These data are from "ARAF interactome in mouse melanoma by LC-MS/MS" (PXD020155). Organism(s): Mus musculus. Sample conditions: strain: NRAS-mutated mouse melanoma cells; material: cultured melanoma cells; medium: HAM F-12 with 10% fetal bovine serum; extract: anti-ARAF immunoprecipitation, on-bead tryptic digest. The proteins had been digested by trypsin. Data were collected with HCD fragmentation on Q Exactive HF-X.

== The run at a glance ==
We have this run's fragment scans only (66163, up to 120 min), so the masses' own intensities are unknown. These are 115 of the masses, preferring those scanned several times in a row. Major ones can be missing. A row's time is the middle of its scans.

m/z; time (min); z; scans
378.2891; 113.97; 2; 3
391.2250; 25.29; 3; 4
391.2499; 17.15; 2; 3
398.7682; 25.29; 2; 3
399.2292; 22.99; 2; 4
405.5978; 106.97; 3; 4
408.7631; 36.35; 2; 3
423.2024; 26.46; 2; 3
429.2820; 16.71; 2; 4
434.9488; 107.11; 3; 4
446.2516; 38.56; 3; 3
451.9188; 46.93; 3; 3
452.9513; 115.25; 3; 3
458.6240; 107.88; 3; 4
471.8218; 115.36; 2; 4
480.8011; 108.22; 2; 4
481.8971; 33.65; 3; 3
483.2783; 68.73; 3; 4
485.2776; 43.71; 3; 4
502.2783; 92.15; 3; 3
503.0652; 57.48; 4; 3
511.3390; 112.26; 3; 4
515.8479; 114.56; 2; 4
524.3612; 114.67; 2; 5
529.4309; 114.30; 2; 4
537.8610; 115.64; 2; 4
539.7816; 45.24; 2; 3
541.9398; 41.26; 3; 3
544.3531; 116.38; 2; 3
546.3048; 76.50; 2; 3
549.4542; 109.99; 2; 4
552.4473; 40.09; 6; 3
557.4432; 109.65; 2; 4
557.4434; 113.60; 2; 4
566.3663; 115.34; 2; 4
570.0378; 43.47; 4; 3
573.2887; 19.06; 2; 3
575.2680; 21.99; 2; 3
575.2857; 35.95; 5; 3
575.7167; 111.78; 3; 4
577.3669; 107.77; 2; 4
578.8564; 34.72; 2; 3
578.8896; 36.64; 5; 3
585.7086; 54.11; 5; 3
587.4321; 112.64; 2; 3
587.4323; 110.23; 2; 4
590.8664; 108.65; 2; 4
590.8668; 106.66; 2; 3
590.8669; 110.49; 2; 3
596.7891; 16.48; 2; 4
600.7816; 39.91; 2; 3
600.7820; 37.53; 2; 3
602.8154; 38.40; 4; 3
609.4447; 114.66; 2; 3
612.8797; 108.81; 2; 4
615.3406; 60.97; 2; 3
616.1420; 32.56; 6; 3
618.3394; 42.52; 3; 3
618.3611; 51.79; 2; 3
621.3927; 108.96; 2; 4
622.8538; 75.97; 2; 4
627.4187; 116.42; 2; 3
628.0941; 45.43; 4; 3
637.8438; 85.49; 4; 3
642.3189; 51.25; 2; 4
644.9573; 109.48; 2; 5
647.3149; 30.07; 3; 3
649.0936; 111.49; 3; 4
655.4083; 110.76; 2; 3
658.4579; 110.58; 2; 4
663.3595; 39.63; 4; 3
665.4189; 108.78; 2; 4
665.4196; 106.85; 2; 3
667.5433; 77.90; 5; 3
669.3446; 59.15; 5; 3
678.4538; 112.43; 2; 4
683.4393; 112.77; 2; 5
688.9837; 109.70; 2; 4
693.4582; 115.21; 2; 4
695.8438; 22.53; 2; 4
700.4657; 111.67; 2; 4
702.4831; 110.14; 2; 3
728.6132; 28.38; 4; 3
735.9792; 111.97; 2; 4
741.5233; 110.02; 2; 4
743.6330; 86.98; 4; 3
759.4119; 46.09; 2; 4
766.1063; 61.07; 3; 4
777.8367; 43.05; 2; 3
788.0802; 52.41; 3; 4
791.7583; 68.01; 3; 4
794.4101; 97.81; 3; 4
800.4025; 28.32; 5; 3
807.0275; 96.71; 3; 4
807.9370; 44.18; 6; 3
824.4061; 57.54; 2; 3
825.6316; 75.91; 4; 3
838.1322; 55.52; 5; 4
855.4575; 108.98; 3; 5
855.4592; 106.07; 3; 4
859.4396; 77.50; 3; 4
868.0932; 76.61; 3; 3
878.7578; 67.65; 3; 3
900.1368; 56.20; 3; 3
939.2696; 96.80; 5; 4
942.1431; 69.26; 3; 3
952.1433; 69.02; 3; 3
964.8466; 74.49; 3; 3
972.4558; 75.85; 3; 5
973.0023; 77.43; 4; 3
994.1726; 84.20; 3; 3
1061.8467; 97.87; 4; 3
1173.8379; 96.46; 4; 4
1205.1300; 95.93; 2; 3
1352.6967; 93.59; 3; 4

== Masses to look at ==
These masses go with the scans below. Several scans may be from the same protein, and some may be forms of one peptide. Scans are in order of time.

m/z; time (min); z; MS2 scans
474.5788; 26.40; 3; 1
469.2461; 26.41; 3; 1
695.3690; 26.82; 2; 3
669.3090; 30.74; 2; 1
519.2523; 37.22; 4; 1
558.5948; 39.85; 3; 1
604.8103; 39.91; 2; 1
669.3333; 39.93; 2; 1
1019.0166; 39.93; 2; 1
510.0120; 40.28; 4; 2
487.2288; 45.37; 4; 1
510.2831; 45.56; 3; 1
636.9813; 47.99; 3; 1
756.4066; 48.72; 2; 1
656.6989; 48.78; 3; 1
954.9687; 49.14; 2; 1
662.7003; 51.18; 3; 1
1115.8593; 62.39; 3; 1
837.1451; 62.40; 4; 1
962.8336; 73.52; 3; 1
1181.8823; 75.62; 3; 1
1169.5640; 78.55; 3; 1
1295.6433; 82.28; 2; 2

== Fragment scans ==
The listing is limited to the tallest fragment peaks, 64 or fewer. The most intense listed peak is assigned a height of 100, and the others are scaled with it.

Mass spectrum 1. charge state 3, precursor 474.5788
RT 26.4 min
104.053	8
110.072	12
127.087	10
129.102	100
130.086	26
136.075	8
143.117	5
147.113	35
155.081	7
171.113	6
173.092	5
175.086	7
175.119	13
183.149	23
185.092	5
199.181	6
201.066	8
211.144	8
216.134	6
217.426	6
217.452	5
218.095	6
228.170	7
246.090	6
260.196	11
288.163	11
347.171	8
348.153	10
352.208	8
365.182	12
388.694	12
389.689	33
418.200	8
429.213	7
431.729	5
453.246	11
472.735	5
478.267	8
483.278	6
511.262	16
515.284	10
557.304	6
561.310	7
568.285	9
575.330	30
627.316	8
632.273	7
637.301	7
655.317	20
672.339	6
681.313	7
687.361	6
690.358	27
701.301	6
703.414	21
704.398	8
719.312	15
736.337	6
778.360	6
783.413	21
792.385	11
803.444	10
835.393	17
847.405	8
Sequence: GM(ox)RVDGSKPIW(diox)K - high, 90%
Protein: FMR1-interacting protein NUFIP2 (Nufip2, Q5F2E7)
Marked peaks: immonium M at 104.053 | y1-H2O at 129.102 | y1-NH3 at 130.086 | y1 at 147.113 | y4++ at 288.163 | y2-H2O at 347.171 | y2-NH3 at 348.153 | y5++ at 352.208 | y2 at 365.182 | int PIW(diox) at 429.213 | parent-CH4SO+++ at 453.246 | b9++ at 472.735 | y3 at 478.267 | b5-CH4SO at 511.262 | y4-H2O at 557.304 | b6-CH4SO at 568.285 | b7-CH4SO at 655.317 | b7-H2O at 701.301 | y5 at 703.414 | b7 at 719.312 | b8-CH4SO at 783.413 | b8 at 847.405

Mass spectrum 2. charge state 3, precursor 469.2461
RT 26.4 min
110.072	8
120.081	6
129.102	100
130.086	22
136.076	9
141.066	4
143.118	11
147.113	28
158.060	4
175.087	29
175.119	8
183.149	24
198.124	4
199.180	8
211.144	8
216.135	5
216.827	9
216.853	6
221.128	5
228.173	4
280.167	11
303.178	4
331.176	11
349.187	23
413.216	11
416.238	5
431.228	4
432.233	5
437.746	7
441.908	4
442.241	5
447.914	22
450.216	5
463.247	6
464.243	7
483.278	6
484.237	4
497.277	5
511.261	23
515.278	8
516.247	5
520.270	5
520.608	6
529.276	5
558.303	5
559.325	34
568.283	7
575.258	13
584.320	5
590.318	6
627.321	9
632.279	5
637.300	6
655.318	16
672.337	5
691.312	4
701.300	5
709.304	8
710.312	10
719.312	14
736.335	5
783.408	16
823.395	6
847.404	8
Against scan 1, the neutral mass is about 16.00 Da lighter. The peaks in common include that scan's b7, b8 and y1. Shifted by that mass, divided by the ion's charge: that scan's y2 to 349.187, y4++ to 280.167.
Sequence: GM(ox)RVDGSKPIW(ox)K - high, 90%
Protein: FMR1-interacting protein NUFIP2 (Nufip2, Q5F2E7)
Marked peaks: y1-H2O at 129.102 | y1-NH3 at 130.086 | b2-CH4SO at 141.066 | y1 at 147.113 | y4++ at 280.167 | y2-H2O at 331.176 | y2 at 349.187 | int PIW(ox) at 413.216 | y7++ at 416.238 | parent-CH4SO+++ at 447.914 | parent-H2O+++ at 463.247 | b5-CH4SO at 511.261 | b10-H2O++ at 520.270 | b10++ at 529.276 | y4 at 559.325 | b6-CH4SO at 568.283 | b5 at 575.258 | b6 at 632.279 | b7-CH4SO at 655.318 | b7-H2O at 701.300 | b7 at 719.312 | b8-CH4SO at 783.408 | b8 at 847.404

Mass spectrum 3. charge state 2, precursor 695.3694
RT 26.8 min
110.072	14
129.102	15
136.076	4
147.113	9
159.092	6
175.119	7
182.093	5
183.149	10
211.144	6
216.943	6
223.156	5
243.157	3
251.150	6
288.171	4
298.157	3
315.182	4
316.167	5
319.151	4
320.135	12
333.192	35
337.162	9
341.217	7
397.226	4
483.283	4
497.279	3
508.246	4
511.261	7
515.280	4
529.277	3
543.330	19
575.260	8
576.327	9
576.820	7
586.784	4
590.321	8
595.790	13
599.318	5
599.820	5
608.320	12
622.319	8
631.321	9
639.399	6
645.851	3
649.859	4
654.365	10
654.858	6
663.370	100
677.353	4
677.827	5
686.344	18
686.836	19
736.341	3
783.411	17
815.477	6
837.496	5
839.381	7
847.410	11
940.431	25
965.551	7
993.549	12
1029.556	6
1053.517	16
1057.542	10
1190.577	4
Compared with scan 2, the neutral mass is about 15.99 Da lighter. The peaks in common include that scan's b5, b8, b10++ and y1. Shifted by that mass: that scan's y2 to 333.192, y4 to 543.330.
Sequence: GM(ox)RVDGSKPIWK - high, 90%
Protein: FMR1-interacting protein NUFIP2 (Nufip2, Q5F2E7)
Marked peaks: y1-H2O at 129.102 | y1 at 147.113 | immonium W at 159.092 | y2-H2O at 315.182 | y2-NH3 at 316.167 | y2 at 333.192 | int PIW at 397.226 | b5-CH4SO at 511.261 | b10++ at 529.277 | y4 at 543.330 | b5 at 575.260 | b11++ at 622.319 | parent-CH4SO++ at 663.370 | b8-CH4SO at 783.411 | y7 at 815.477 | b8 at 847.410 | b10-CH4SO at 993.549 | a10 at 1029.556 | b10 at 1057.542
Probable co-eluting peptide: QAHLTNQYMQR/2 at m/z 695.34, with y1 at 175.119 | b3 at 337.162 | y6 at 839.381 | y7 at 940.431 | y8 at 1053.517 | y9 at 1190.577

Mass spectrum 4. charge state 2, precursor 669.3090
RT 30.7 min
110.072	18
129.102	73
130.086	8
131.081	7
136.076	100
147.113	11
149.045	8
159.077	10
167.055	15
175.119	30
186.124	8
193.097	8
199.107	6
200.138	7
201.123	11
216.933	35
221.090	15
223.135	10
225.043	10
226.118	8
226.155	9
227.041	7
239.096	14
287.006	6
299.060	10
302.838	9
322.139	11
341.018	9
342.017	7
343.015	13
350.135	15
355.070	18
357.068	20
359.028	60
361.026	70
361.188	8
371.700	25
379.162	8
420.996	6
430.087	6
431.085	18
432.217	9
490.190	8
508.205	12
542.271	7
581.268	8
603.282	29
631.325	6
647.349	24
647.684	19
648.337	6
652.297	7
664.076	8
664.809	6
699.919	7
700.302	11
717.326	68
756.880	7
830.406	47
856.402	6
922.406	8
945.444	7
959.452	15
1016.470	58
Sequence: TGYGEINGNAGER - very high, 99%
Protein: FMR1-interacting protein NUFIP2 (Nufip2, Q5F2E7)
Marked peaks: a2 at 131.081 | immonium Y at 136.076 | b2 at 159.077 | y1 at 175.119 | b3 at 322.139 | int YGE at 350.135 | y3 at 361.188 | b4 at 379.162 | y4 at 432.217 | b5-H2O at 490.190 | b5 at 508.205 | y11-H2O++ at 581.268 | y6 at 603.282 | y7-NH3 at 700.302 | y7 at 717.326 | y8 at 830.406 | y9 at 959.452 | y10 at 1016.470

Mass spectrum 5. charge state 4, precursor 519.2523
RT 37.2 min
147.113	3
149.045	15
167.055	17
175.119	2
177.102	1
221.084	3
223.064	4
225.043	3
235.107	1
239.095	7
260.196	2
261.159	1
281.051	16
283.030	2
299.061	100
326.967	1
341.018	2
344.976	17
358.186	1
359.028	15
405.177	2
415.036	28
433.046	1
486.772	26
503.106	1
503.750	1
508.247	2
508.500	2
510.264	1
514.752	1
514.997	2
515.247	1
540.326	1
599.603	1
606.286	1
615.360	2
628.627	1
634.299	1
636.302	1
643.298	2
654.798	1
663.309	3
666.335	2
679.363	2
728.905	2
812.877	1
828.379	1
Sequence: KTGYGEINGNAGEREISLK and a calcium ion in place of two protons (+37.947 Da), position not fixed by the fragments - low, 40%
Protein: FMR1-interacting protein NUFIP2 (Nufip2, Q5F2E7), if the peptide is right
Marked peaks: y1 at 147.113 | y2 at 260.196 | parent-H2O++++ at 514.752 | parent-NH3++++ at 514.997 | parent-NH3++++ M+1 at 515.247 | y11++ at 606.286 | b6 at 636.302 | b18+++ at 643.298 | y12-NH3++ at 654.798 | y12++ at 663.309 | y15++ at 812.877

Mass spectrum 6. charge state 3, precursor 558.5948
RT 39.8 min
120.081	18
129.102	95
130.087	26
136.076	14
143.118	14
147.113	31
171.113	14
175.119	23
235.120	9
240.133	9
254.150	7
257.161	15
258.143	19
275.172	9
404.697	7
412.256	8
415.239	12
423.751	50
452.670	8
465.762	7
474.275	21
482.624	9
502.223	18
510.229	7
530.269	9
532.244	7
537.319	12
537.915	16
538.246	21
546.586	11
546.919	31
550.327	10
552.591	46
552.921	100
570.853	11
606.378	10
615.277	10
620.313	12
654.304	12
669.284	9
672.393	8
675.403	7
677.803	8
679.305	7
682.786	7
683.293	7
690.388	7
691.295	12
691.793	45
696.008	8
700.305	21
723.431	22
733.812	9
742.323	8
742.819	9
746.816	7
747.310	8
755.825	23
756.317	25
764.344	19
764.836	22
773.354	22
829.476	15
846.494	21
Sequence: QGLETLKPDYSEQK plus a calcium ion in place of two protons (+37.947 Da), site not determined - low, 40%
Protein: FMR1-interacting protein NUFIP2 (Nufip2, Q5F2E7), if the peptide is right
Marked peaks: y1-H2O at 129.102 | y1-NH3 at 130.087 | immonium Y at 136.076 | int GL-CO at 143.118 | y1 at 147.113 | int GL at 171.113 | y2-H2O at 257.161 | y2-NH3 at 258.143 | y2 at 275.172 | y7++ at 452.670 | b9-NH3++ at 502.223 | parent-H2O+++ at 552.591 | parent-NH3+++ at 552.921 | y10-NH3++ at 615.277 | y5 at 654.304 | y11-H2O++ at 679.305 | b12-H2O++ at 691.295 | b12-NH3++ at 691.793 | b12++ at 700.305 | b13-NH3++ at 755.825 | b13++ at 764.344 | y13-NH3++ at 764.836 | y13++ at 773.354

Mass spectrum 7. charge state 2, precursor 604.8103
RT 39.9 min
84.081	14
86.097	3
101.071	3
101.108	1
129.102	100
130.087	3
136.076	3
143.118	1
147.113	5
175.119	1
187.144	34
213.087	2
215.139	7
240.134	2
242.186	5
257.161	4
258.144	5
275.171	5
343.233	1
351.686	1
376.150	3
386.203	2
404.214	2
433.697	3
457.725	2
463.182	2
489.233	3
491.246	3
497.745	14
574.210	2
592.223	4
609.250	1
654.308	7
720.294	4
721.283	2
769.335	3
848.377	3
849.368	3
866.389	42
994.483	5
Sequence: TLKPDYSEQK - very high, 99%
Protein: FMR1-interacting protein NUFIP2 (Nufip2, Q5F2E7)
Marked peaks: immonium K-NH3 at 84.081 | immonium L/I at 86.097 | immonium Q at 101.071 | immonium K at 101.108 | y1-H2O at 129.102 | y1-NH3 at 130.087 | immonium Y at 136.076 | y1 at 147.113 | a2 at 187.144 | int PD at 213.087 | b2 at 215.139 | int LK at 242.186 | y2-H2O at 257.161 | y2-NH3 at 258.144 | y2 at 275.171 | b3 at 343.233 | int PDY at 376.150 | y3-H2O at 386.203 | y3 at 404.214 | y7++ at 433.697 | int PDYS at 463.182 | y8-NH3++ at 489.233 | y4 at 491.246 | y8++ at 497.745 | int PDYSE at 592.223 | y5 at 654.308 | y6 at 769.335 | y7-H2O at 848.377 | y7-NH3 at 849.368 | y7 at 866.389 | y8 at 994.483

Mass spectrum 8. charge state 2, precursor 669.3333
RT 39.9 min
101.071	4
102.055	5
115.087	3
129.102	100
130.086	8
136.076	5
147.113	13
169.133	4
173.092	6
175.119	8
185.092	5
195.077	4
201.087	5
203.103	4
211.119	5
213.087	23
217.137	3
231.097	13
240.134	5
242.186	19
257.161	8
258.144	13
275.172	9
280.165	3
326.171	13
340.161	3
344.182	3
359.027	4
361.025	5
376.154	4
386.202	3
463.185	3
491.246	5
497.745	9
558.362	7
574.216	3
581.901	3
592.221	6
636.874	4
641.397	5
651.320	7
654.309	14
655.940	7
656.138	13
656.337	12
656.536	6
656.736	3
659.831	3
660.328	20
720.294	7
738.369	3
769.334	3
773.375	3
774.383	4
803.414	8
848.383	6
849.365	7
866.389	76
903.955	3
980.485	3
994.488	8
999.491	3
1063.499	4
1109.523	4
Relative to scan 7, the neutral mass is about 129.05 Da heavier. The peaks in common include scan 7's y1, y2, y4, y5, y6, y7, y8 and y8++. Shifted by that mass: scan 7's b2 to 344.182 (b3 here).
Sequence: ETLKPDYSEQK - very high, 99%
Protein: FMR1-interacting protein NUFIP2 (Nufip2, Q5F2E7)
Marked peaks: immonium Q at 101.071 | a1 at 102.055 | y1-H2O at 129.102 | y1-NH3 at 130.086 | immonium Y at 136.076 | y1 at 147.113 | a2 at 203.103 | b2-H2O at 213.087 | b2 at 231.097 | int LK at 242.186 | y2-H2O at 257.161 | y2-NH3 at 258.144 | y2 at 275.172 | b3-H2O at 326.171 | b3 at 344.182 | y3-H2O at 386.202 | int PDYS at 463.185 | y4 at 491.246 | y8++ at 497.745 | int PDYSE at 592.221 | y5 at 654.309 | parent-H2O++ at 660.328 | y6 at 769.334 | y7-H2O at 848.383 | y7-NH3 at 849.365 | y7 at 866.389 | y8 at 994.488 | b9 at 1063.499

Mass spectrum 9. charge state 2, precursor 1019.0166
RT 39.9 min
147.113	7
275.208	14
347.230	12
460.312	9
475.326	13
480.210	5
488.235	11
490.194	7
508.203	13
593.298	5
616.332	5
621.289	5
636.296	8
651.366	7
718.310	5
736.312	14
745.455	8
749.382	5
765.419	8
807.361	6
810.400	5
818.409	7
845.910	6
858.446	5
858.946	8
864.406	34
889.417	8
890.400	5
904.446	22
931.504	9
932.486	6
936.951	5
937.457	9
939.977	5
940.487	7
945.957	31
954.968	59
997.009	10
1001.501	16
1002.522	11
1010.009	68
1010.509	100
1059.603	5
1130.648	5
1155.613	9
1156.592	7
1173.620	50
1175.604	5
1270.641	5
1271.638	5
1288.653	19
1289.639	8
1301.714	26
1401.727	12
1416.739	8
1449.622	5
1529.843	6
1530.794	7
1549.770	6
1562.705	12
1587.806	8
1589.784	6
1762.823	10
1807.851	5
Sequence: KTGYGEIN(deam)GNAGEREISLK - very high, 99%
Protein: FMR1-interacting protein NUFIP2 (Nufip2, Q5F2E7)
Marked peaks: y1 at 147.113 | y3 at 347.230 | y4 at 460.312 | b6 at 636.296 | y6 at 745.455 | b7 at 749.382 | b16++ at 845.910 | b8 at 864.406 | b17++ at 889.417 | y17++ at 904.446 | y8 at 931.504 | b18-H2O++ at 936.951 | b18-NH3++ at 937.457 | b18++ at 945.957 | y18++ at 954.968 | parent-H2O++ at 1010.009 | parent-NH3++ at 1010.509 | y11-H2O at 1155.613 | y11-NH3 at 1156.592 | y11 at 1173.620 | y12-H2O at 1270.641 | y12-NH3 at 1271.638 | y12 at 1288.653 | y13 at 1401.727 | y14 at 1530.794 | y15 at 1587.806 | y17 at 1807.851

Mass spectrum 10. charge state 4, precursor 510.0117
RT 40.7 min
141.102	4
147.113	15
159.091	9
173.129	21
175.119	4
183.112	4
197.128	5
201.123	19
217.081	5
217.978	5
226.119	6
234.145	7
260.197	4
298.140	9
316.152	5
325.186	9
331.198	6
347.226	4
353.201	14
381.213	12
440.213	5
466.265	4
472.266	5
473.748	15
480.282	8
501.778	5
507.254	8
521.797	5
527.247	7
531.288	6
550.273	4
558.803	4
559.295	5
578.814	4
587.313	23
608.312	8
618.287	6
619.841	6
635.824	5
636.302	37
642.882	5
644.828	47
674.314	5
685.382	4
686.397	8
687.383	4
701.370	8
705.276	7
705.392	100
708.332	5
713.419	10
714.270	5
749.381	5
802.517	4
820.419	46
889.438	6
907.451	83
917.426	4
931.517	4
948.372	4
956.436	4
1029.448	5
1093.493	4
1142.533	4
Same neutral mass as scan 9, in a different charge state. The peaks in common include scan 9's b6, b7, y1, y3 and y8.
Sequence: KTGYGEIN(deam)GNAGEREISLK - very high, 98%
Protein: FMR1-interacting protein NUFIP2 (Nufip2, Q5F2E7)
Marked peaks: y1 at 147.113 | y2 at 260.197 | y3 at 347.226 | y8++ at 466.265 | y9++ at 501.778 | b5 at 507.254 | y10++ at 558.803 | y11++ at 587.313 | b6-H2O at 618.287 | y12-H2O++ at 635.824 | b6 at 636.302 | y12++ at 644.828 | y13++ at 701.370 | b7 at 749.381 | y8 at 931.517

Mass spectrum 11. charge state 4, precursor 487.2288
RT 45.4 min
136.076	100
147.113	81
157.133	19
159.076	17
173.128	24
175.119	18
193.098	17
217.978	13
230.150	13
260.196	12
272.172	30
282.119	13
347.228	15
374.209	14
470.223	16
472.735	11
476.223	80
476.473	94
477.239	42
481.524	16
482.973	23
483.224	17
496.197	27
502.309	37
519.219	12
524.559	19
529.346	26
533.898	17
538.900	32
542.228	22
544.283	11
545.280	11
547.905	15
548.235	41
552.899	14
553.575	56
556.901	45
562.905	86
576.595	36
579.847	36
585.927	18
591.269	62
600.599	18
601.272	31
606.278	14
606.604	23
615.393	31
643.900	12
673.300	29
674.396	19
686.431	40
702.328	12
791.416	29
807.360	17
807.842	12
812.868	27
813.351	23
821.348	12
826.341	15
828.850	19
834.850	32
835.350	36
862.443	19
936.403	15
Sequence: TGYGEINGNAGEREISLK plus a calcium ion in place of two protons (+37.947 Da), site not determined - low, 40%
Protein: FMR1-interacting protein NUFIP2 (Nufip2, Q5F2E7), if the peptide is right
Marked peaks: immonium Y at 136.076 | y1 at 147.113 | b2 at 159.076 | y2 at 260.196 | y3 at 347.228 | parent-NH3++++ at 482.973 | parent-NH3++++ M+1 at 483.224 | b16-H2O++ at 834.850 | b16-H2O++ M+1 at 835.350

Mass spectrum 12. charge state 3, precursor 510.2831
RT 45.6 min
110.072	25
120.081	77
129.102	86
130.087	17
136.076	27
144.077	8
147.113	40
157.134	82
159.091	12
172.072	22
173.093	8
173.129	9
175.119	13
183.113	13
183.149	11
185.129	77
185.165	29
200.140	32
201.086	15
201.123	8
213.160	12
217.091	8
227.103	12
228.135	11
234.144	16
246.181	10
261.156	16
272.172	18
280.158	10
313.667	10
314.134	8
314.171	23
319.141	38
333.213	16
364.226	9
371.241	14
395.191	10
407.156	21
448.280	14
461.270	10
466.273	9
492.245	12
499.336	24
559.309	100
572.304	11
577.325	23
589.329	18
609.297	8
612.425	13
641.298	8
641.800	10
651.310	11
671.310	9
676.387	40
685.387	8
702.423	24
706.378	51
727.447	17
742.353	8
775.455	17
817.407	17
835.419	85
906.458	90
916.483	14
Sequence: VLNGNQQVVETSLK - high, 90%
Protein: FMR1-interacting protein NUFIP2 (Nufip2, Q5F2E7)
Marked peaks: y1-H2O at 129.102 | y1-NH3 at 130.087 | y1 at 147.113 | a2 at 185.165 | b2 at 213.160 | y5-H2O++ at 280.158 | y4 at 448.280 | y5-H2O at 559.309 | y5 at 577.325 | b6-NH3 at 609.297 | y6 at 676.387 | y13-H2O++ at 706.378 | y7 at 775.455

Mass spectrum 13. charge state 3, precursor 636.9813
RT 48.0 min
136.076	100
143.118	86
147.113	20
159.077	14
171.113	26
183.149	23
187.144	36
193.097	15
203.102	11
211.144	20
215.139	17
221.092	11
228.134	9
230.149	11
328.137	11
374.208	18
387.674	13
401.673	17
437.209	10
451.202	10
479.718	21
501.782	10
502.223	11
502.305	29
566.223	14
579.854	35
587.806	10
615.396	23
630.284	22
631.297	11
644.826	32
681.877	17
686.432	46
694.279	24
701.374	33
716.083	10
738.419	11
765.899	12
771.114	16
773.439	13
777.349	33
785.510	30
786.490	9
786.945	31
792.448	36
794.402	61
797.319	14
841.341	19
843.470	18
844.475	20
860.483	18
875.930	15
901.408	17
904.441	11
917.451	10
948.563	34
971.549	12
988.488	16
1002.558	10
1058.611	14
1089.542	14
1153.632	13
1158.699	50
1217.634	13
Compared with scan 10, the neutral mass is about 128.10 Da lighter. Shared peaks include scan 10's y1, y9++, y12++ and y13++.
Sequence: TGYGEINGN(deam)AGEREISLK - high, 85%; TGYGEIN(deam)GNAGEREISLK - very low, 15%
The site of the modification is ambiguous.
Protein: FMR1-interacting protein NUFIP2 (Nufip2, Q5F2E7)
Marked peaks (first sequence): immonium Y at 136.076 | y1 at 147.113 | b2 at 159.077 | y9++ at 501.782 | y11++ at 587.806 | parent-NH3+++ at 631.297 | y12++ at 644.826 | y13++ at 701.374 | y14++ at 765.899 | y15++ at 794.402 | y16++ at 875.930 | y17++ at 904.441 | y9 at 1002.558

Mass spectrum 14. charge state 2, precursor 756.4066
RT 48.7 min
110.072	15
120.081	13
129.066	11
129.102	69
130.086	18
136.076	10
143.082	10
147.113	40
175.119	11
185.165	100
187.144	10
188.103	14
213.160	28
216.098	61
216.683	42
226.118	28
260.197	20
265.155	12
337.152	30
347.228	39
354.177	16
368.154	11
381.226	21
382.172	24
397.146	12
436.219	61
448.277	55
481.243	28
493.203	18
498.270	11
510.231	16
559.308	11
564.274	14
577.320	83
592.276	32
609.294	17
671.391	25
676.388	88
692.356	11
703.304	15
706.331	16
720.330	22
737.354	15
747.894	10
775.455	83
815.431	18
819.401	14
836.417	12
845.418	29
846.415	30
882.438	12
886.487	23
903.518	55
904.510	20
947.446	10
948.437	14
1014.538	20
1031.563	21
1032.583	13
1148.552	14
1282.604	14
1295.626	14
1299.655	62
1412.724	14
Sequence: VLN(-nh3)GNQQVVETSLK - very low, 30%; VLNGN(-nh3)QQVVETSLK - very low, 30%; VLNGNQ(-nh3)QVVETSLK - very low, 10%
The site of the modification is ambiguous.
Protein: FMR1-interacting protein NUFIP2 (Nufip2, Q5F2E7), if the peptide is right
Marked peaks (first sequence): y1-H2O at 129.102 | y1-NH3 at 130.086 | y1 at 147.113 | a2 at 185.165 | b2 at 213.160 | y2 at 260.197 | y3 at 347.228 | int LN(-nh3)GN at 382.172 | int N(-nh3)GNQ at 397.146 | y4 at 448.277 | b5 at 481.243 | y5-H2O at 559.308 | y5 at 577.320 | b6-NH3 at 592.276 | b6 at 609.294 | y6 at 676.388 | b7-NH3 at 720.330 | b7 at 737.354 | parent-NH3++ at 747.894 | y7 at 775.455 | b8-NH3 at 819.401 | b8 at 836.417 | y8-NH3 at 886.487 | y8 at 903.518 | y9-NH3 at 1014.538 | y9 at 1031.563 | b11-NH3 at 1148.552 | y12 at 1299.655 | y13 at 1412.724

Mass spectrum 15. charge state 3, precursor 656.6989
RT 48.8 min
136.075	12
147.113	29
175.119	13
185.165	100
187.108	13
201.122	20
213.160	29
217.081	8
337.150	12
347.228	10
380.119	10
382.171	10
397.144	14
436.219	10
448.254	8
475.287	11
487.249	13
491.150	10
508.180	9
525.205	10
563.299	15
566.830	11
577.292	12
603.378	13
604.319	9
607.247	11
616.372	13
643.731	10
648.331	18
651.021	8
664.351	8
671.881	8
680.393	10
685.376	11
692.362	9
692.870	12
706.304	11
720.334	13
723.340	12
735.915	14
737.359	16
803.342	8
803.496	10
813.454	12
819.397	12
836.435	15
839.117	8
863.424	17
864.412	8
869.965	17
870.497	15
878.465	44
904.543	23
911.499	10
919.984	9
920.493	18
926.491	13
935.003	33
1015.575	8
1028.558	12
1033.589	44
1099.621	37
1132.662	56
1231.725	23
Sequence: VLNGNQQ(-nh3)VVETSLKQTVK - very low, 25%; VLNGNQ(-nh3)QVVETSLKQTVK - very low, 20%; VLN(-nh3)GNQQVVETSLKQTVK - very low, 10%; VLNGN(-nh3)QQVVETSLKQTVK - very low, 10%
The site of the modification is ambiguous.
Protein: FMR1-interacting protein NUFIP2 (Nufip2, Q5F2E7), if the peptide is right
Marked peaks (first sequence): y1 at 147.113 | a2 at 185.165 | int SL at 201.122 | b2 at 213.160 | y3 at 347.228 | y4 at 475.287 | y10++ at 566.830 | y5 at 603.378 | y11++ at 616.372 | parent-NH3+++ at 651.021 | y12++ at 671.881 | b7-NH3 at 720.334 | y13++ at 735.915 | b7 at 737.359 | y7 at 803.496 | b8-NH3 at 819.397 | b8 at 836.435 | y16++ at 878.465 | y8 at 904.543 | b17++ at 911.499 | y17-NH3++ at 926.491 | y17++ at 935.003 | y9-H2O at 1015.575 | y9 at 1033.589 | y10 at 1132.662 | y11 at 1231.725

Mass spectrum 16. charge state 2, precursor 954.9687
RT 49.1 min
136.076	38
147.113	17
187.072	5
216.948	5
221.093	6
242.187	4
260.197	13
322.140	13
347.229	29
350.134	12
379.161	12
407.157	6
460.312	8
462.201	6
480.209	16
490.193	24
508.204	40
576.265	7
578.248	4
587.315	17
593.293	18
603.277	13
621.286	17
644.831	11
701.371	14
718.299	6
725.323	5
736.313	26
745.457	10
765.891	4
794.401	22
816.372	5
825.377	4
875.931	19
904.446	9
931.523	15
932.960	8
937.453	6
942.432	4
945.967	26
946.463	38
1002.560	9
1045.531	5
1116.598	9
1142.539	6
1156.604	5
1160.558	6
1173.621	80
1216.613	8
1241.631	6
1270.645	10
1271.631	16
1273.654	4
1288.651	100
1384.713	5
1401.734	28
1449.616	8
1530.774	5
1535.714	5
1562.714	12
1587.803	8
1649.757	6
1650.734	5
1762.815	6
The same neutral mass as scan 13, at another charge. A modification may sit on another residue here, which would move the fragments between the two sites. Shared peaks include that scan's y1, y9, y12++, y13++, y14++, y15++, y16++ and y17++.
Sequence: TGYGEIN(deam)GNAGEREISLK - very high, 99%
Protein: FMR1-interacting protein NUFIP2 (Nufip2, Q5F2E7)
Marked peaks: immonium Y at 136.076 | y1 at 147.113 | int GE at 187.072 | int GY at 221.093 | y2-H2O at 242.187 | y2 at 260.197 | b3 at 322.140 | y3 at 347.229 | int YGE at 350.134 | b4 at 379.161 | int GYGE at 407.157 | y4 at 460.312 | a5 at 480.209 | b5-H2O at 490.193 | b5 at 508.204 | y11++ at 587.315 | a6 at 593.293 | b6-H2O at 603.277 | b6 at 621.286 | y12++ at 644.831 | y13++ at 701.371 | b7-H2O at 718.299 | b14++ at 725.323 | b7 at 736.313 | y6 at 745.457 | y14++ at 765.891 | y15++ at 794.401 | b16-H2O++ at 816.372 | b16++ at 825.377 | y16++ at 875.931 | y17++ at 904.446 | y8 at 931.523 | parent-H2O++ at 945.967 | parent-NH3++ at 946.463 | y9 at 1002.560 | y10 at 1116.598 | y11-NH3 at 1156.604 | y11 at 1173.621 | y12-H2O at 1270.645 | y12-NH3 at 1271.631 | y12 at 1288.651 | y13-NH3 at 1384.713 | y13 at 1401.734 | b14 at 1449.616 | y14 at 1530.774 | b15 at 1562.714 | y15 at 1587.803 | b16 at 1649.757 | b17 at 1762.815

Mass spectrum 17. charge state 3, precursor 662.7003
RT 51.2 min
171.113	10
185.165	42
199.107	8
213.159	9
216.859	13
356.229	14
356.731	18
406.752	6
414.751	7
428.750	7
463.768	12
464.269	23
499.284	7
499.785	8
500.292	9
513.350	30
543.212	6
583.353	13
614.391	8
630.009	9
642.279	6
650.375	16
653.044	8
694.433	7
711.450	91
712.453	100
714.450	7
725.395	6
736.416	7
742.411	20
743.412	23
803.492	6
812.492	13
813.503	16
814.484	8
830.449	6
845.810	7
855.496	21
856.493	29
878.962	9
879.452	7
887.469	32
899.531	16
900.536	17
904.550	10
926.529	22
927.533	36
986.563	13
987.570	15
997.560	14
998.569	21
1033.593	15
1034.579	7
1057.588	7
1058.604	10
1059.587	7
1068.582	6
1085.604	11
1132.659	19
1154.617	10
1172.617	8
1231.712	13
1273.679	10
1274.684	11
Sequence: VLNGN(deam)QQVVETSLKQTVK - low, 50%; VLN(deam)GNQQVVETSLKQTVK - very low, 20%; VLNGNQ(deam)QVVETSLKQTVK - very low, 10%; VLNGNQQ(deam)VVETSLKQTVK - very low, 10%
The site of the modification is ambiguous.
Protein: FMR1-interacting protein NUFIP2 (Nufip2, Q5F2E7)
Marked peaks (first sequence): a2 at 185.165 | b2 at 213.159 | y7 at 803.492 | y15++ at 830.449 | y16-NH3++ at 878.962 | y16++ at 887.469 | y8 at 904.550 | y9 at 1033.593 | y10 at 1132.659 | y11 at 1231.712

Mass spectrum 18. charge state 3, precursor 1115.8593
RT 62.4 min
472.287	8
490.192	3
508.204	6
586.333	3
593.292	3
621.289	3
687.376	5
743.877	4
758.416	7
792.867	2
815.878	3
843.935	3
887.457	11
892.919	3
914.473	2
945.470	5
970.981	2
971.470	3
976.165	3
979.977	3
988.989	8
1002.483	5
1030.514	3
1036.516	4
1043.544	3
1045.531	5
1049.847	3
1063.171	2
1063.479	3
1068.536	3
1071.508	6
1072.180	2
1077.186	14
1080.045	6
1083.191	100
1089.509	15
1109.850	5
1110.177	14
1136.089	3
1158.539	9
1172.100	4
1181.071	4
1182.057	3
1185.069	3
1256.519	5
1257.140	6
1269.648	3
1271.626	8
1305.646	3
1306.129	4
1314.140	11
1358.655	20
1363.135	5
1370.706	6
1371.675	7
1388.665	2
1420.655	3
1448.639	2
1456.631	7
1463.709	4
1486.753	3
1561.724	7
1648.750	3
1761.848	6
Compared with scan 16, the neutral mass is about 1436.63 Da heavier. The peaks in common include scan 16's b5 and b6. Shifted by that mass, divided by the ion's charge: scan 16's y12++ to 1363.135 (y25++ here).
Sequence: TGYGEINGNAGEREISLKSLS(ph)SDEATNPISR - high, 90%; TGYGEINGNAGEREISLKSLSS(ph)DEATNPISR - very low, 5%
The site of the modification is ambiguous.
Protein: FMR1-interacting protein NUFIP2 (Nufip2, Q5F2E7)
Marked peaks (first sequence): y4 at 472.287 | b5-H2O at 490.192 | b5 at 508.204 | y5 at 586.333 | a6 at 593.292 | b6 at 621.289 | y6 at 687.376 | y14-H3PO4++ at 743.877 | y7 at 758.416 | y14++ at 792.867 | b16-H2O++ at 815.878 | y16-H3PO4++ at 843.935 | y8 at 887.457 | y16++ at 892.919 | b18++ at 945.470 | b19-H2O++ at 979.977 | b19++ at 988.989 | y9 at 1002.483 | b20-H2O++ at 1036.516 | b20++ at 1045.531 | y29+++ at 1063.171 | y10-H2O at 1071.508 | b21-H3PO4++ at 1080.045 | parent-H3PO4+++ at 1083.191 | y10 at 1089.509 | parent-H2O+++ at 1109.850 | parent-NH3+++ at 1110.177 | y21-H3PO4++ at 1136.089 | y11-H3PO4 at 1158.539 | b23-H3PO4++ at 1181.071 | y21++ at 1185.069 | y11 at 1256.519 | y24-H3PO4++ at 1257.140 | y12-H3PO4 at 1271.626 | y24++ at 1306.129 | y25-H3PO4++ at 1314.140 | y13-H3PO4 at 1358.655 | y25++ at 1363.135 | y26-H3PO4++ at 1370.706 | b27-H3PO4++ at 1388.665 | b14 at 1448.639 | y13 at 1456.631 | y14-H3PO4 at 1486.753 | b15 at 1561.724 | b16 at 1648.750 | b17 at 1761.848

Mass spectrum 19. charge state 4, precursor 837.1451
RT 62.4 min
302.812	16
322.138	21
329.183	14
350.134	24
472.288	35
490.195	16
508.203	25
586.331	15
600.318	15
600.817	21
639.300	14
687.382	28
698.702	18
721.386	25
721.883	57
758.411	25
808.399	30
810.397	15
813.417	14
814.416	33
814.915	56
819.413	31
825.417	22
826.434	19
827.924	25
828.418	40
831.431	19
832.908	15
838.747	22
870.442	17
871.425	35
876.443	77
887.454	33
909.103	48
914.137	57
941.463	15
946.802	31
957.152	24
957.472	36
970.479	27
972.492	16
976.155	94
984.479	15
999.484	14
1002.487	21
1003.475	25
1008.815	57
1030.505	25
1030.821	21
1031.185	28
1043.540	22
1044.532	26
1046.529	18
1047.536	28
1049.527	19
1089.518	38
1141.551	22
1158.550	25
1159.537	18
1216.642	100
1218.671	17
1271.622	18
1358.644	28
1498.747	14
The same neutral mass as scan 18, in a different charge state and at about the same time. Shared peaks include that scan's b5, y4, y5, y6, y7, y8, y9 and y10.
Sequence: TGYGEINGNAGEREISLKSLS(ph)SDEATNPISR - moderate, 75%; TGYGEINGNAGEREISLKS(ph)LSSDEATNPISR - very low, 10%
The site of the modification is ambiguous.
Protein: FMR1-interacting protein NUFIP2 (Nufip2, Q5F2E7), if the peptide is right
Marked peaks (first sequence): b3 at 322.138 | int YGE at 350.134 | y4 at 472.288 | b5-H2O at 490.195 | b5 at 508.203 | y5 at 586.331 | y6 at 687.382 | y7 at 758.411 | y8-NH3 at 870.442 | y8 at 887.454 | y25+++ at 909.103 | y26+++ at 946.802 | y9-H2O at 984.479 | y9 at 1002.487 | y28+++ at 1008.815 | y10 at 1089.518 | y11-H3PO4 at 1158.550 | y12-H3PO4 at 1271.622 | y13-H3PO4 at 1358.644

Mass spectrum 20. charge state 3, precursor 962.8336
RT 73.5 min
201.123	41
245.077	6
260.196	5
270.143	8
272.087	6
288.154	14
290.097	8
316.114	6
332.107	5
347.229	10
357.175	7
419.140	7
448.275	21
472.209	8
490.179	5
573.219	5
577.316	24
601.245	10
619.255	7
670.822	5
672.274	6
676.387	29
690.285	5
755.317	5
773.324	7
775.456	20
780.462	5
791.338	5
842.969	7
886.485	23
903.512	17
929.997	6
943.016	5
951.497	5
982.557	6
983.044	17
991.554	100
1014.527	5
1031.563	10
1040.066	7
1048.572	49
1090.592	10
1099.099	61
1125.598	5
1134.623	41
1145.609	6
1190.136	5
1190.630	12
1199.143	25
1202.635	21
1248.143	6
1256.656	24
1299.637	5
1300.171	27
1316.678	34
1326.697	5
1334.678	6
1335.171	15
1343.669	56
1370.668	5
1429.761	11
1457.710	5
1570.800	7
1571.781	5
Against scan 12, this peptide measures about 1357.65 Da heavier. The peaks in common include that scan's y4, y5, y6 and y7. Moved by the same mass: that scan's b2 to 1570.800 (b15 here).
Sequence: SLSSDEATNPISRVLNGNQQVVETSLK - very high, 99%
Protein: FMR1-interacting protein NUFIP2 (Nufip2, Q5F2E7)
Marked peaks: b2 at 201.123 | int DE at 245.077 | y2 at 260.196 | b3-H2O at 270.143 | int SSD-H2O at 272.087 | b3 at 288.154 | int SSD at 290.097 | int DEA at 316.114 | int SDE at 332.107 | y3 at 347.229 | b4-H2O at 357.175 | int SSDE at 419.140 | y4 at 448.275 | b5-H2O at 472.209 | y5 at 577.316 | b6-H2O at 601.245 | b6 at 619.255 | b13-H2O++ at 670.822 | b7-H2O at 672.274 | y6 at 676.387 | b7 at 690.285 | b8-H2O at 773.324 | y7 at 775.456 | b8 at 791.338 | y15++ at 842.969 | y16++ at 886.485 | y8 at 903.512 | y17++ at 943.016 | y18-H2O++ at 982.557 | y18-NH3++ at 983.044 | y18++ at 991.554 | y9 at 1031.563 | y19-NH3++ at 1040.066 | y19++ at 1048.572 | y20-NH3++ at 1090.592 | y20++ at 1099.099 | y21-H2O++ at 1125.598 | y21++ at 1134.623 | y10 at 1145.609 | y22-H2O++ at 1190.136 | y22-NH3++ at 1190.630 | y22++ at 1199.143 | y11 at 1202.635 | y23-NH3++ at 1248.143 | y23++ at 1256.656 | y12-NH3 at 1299.637 | y24++ at 1300.171 | y12 at 1316.678 | y25-H2O++ at 1334.678 | y25-NH3++ at 1335.171 | y25++ at 1343.669 | y13 at 1429.761 | b14 at 1457.710 | b15 at 1570.800

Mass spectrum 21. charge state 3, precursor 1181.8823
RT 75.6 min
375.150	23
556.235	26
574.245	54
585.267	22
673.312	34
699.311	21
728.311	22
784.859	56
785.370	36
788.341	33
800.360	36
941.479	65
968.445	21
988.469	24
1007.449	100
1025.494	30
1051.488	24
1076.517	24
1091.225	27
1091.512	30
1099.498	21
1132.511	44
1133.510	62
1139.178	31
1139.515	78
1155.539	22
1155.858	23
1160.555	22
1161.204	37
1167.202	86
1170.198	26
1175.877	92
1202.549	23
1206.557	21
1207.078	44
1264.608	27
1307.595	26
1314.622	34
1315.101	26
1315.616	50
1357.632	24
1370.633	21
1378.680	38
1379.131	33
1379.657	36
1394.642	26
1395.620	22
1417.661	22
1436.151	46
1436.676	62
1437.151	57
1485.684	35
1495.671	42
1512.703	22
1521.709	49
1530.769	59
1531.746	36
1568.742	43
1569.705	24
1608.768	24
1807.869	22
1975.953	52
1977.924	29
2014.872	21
Sequence: no reliable match

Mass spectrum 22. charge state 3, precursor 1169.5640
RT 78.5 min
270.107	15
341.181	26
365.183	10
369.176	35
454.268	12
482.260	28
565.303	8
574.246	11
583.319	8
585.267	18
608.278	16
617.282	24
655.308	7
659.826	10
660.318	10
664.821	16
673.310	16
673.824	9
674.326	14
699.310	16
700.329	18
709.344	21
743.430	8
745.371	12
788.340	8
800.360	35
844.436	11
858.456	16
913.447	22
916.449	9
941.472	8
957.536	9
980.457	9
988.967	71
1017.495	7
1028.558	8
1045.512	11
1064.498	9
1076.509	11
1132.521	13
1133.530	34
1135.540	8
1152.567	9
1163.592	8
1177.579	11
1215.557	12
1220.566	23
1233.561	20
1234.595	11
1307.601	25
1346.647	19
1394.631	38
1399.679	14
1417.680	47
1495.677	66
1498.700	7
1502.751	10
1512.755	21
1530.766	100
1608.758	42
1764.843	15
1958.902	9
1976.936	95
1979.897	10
Sequence: SGETQAVDKTDTIAIPN(deam)GVITSSSGYITNGYMSK - high, 95%
Protein: FMR1-interacting protein NUFIP2 (Nufip2, Q5F2E7)
Marked peaks: int PN(deam)G at 270.107 | y3 at 365.183 | int PN(deam)GV at 369.176 | int PN(deam)GVI at 482.260 | b6 at 574.246 | y5 at 585.267 | b12-H2O++ at 608.278 | b12++ at 617.282 | b7-H2O at 655.308 | b13-H2O++ at 664.821 | b7 at 673.310 | b13++ at 673.824 | b13++ M+1 at 674.326 | y6 at 699.310 | b14-H2O++ at 700.329 | b14++ at 709.344 | b8 at 788.340 | y7 at 800.360 | y8 at 913.447 | b9 at 916.449 | b19-NH3++ at 941.472 | y19-NH3++ at 980.457 | y19++ at 988.967 | b10 at 1017.495 | y20++ at 1045.512 | y9 at 1076.509 | b11 at 1132.521 | y10 at 1133.530 | b23-NH3++ at 1135.540 | b12-H2O at 1215.557 | y11 at 1220.566 | b12 at 1233.561 | y12 at 1307.601 | b13 at 1346.647 | y13 at 1394.631 | b14-H2O at 1399.679 | b14 at 1417.680 | y14 at 1495.677 | y29++ at 1502.751 | b15-H2O at 1512.755 | b15 at 1530.766 | y15 at 1608.758 | y17 at 1764.843 | y19-H2O at 1958.902 | y19 at 1976.936

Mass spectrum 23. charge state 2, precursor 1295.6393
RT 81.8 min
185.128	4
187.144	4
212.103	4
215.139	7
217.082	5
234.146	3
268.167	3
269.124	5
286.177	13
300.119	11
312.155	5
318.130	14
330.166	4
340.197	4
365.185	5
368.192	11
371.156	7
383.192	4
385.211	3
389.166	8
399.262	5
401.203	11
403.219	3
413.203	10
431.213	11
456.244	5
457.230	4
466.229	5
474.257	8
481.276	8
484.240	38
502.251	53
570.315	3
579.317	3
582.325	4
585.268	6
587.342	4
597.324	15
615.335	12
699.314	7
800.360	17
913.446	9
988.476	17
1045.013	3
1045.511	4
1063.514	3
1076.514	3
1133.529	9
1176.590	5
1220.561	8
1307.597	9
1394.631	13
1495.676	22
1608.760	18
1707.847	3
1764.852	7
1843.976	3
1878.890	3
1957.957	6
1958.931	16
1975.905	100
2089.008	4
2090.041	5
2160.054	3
Relative to scan 22, this peptide measures about 916.41 Da lighter. Shared peaks include that scan's y9, y10, y11, y12, y13, y14, y15 and y17.
Sequence: TDTIAIPNGVITSSSGYITNGYMSK - very high, 99%
Protein: FMR1-interacting protein NUFIP2 (Nufip2, Q5F2E7)
Marked peaks: int IA at 185.128 | int TI-CO at 187.144 | int PN at 212.103 | int TI at 215.139 | b2 at 217.082 | y2 at 234.146 | int TIA-H2O at 268.167 | int PNG at 269.124 | int TIA at 286.177 | b3-H2O at 300.119 | int DTI-H2O at 312.155 | b3 at 318.130 | int DTI at 330.166 | y3 at 365.185 | int PNGV at 368.192 | int TIAI at 399.262 | int DTIA at 401.203 | a4 at 403.219 | b4-H2O at 413.203 | b4 at 431.213 | a5 at 474.257 | int PNGVI at 481.276 | b5-H2O at 484.240 | b5 at 502.251 | int PNGVIT at 582.325 | y5 at 585.268 | a6 at 587.342 | b6-H2O at 597.324 | b6 at 615.335 | y6 at 699.314 | y7 at 800.360 | y8 at 913.446 | y19++ at 988.476 | y20++ at 1045.013 | y20++ M+1 at 1045.511 | y9 at 1076.514 | y10 at 1133.529 | y11 at 1220.561 | y12 at 1307.597 | y13 at 1394.631 | y14 at 1495.676 | y15 at 1608.760 | y17 at 1764.852 | y18 at 1878.890 | y19-NH3 at 1958.931 | y20 at 2089.008 | y21 at 2160.054

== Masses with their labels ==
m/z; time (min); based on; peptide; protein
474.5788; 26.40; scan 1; GM(ox)RVDGSKPIW(diox)K; Nufip2
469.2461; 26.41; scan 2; GM(ox)RVDGSKPIW(ox)K; Nufip2
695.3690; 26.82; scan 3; GM(ox)RVDGSKPIWK; Nufip2
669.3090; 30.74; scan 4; TGYGEINGNAGER; Nufip2
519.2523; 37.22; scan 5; KTGYGEINGNAGEREISLK and a calcium ion in place of two protons (+37.947 Da), position not fixed by the fragments (only a guess); Nufip2, if the peptide is right
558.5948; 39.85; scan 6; QGLETLKPDYSEQK with a calcium ion in place of two protons (+37.947 Da) (unlocalised) (only a guess); Nufip2, if the peptide is right
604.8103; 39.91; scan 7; TLKPDYSEQK; Nufip2
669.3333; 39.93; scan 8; ETLKPDYSEQK; Nufip2
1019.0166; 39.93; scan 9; KTGYGEIN(deam)GNAGEREISLK; Nufip2
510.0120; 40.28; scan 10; KTGYGEIN(deam)GNAGEREISLK; Nufip2
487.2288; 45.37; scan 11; TGYGEINGNAGEREISLK with a calcium ion in place of two protons (+37.947 Da) (unlocalised) (only a guess); Nufip2, if the peptide is right
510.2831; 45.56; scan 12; VLNGNQQVVETSLK; Nufip2
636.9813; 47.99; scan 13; TGYGEINGN(deam)AGEREISLK (site uncertain); Nufip2
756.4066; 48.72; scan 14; VLN(-nh3)GNQQVVETSLK (only a guess); Nufip2, if the peptide is right
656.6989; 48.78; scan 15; VLNGNQQ(-nh3)VVETSLKQTVK (only a guess); Nufip2, if the peptide is right
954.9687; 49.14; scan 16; TGYGEIN(deam)GNAGEREISLK; Nufip2
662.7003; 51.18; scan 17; VLNGN(deam)QQVVETSLKQTVK (site uncertain); Nufip2
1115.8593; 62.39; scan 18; TGYGEINGNAGEREISLKSLS(ph)SDEATNPISR (site uncertain); Nufip2
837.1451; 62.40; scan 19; TGYGEINGNAGEREISLKSLS(ph)SDEATNPISR (uncertain); Nufip2, if the peptide is right
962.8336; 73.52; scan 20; SLSSDEATNPISRVLNGNQQVVETSLK; Nufip2
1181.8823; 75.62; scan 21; unknown; -
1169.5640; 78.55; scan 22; SGETQAVDKTDTIAIPN(deam)GVITSSSGYITNGYMSK; Nufip2
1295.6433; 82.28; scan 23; TDTIAIPNGVITSSSGYITNGYMSK; Nufip2

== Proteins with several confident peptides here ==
- Scans 1, 2, 3, 4, 7, 8, 9, 10, 12, 13, 16, 17, 18, 20, 22 and 23: 12 peptides of FMR1-interacting protein NUFIP2 (Nufip2, Q5F2E7). These scans cover residues 92-141, 173-206 and 259-281 of its 692 residues. Scans 5, 6, 11, 14, 15 and 19 may belong here too.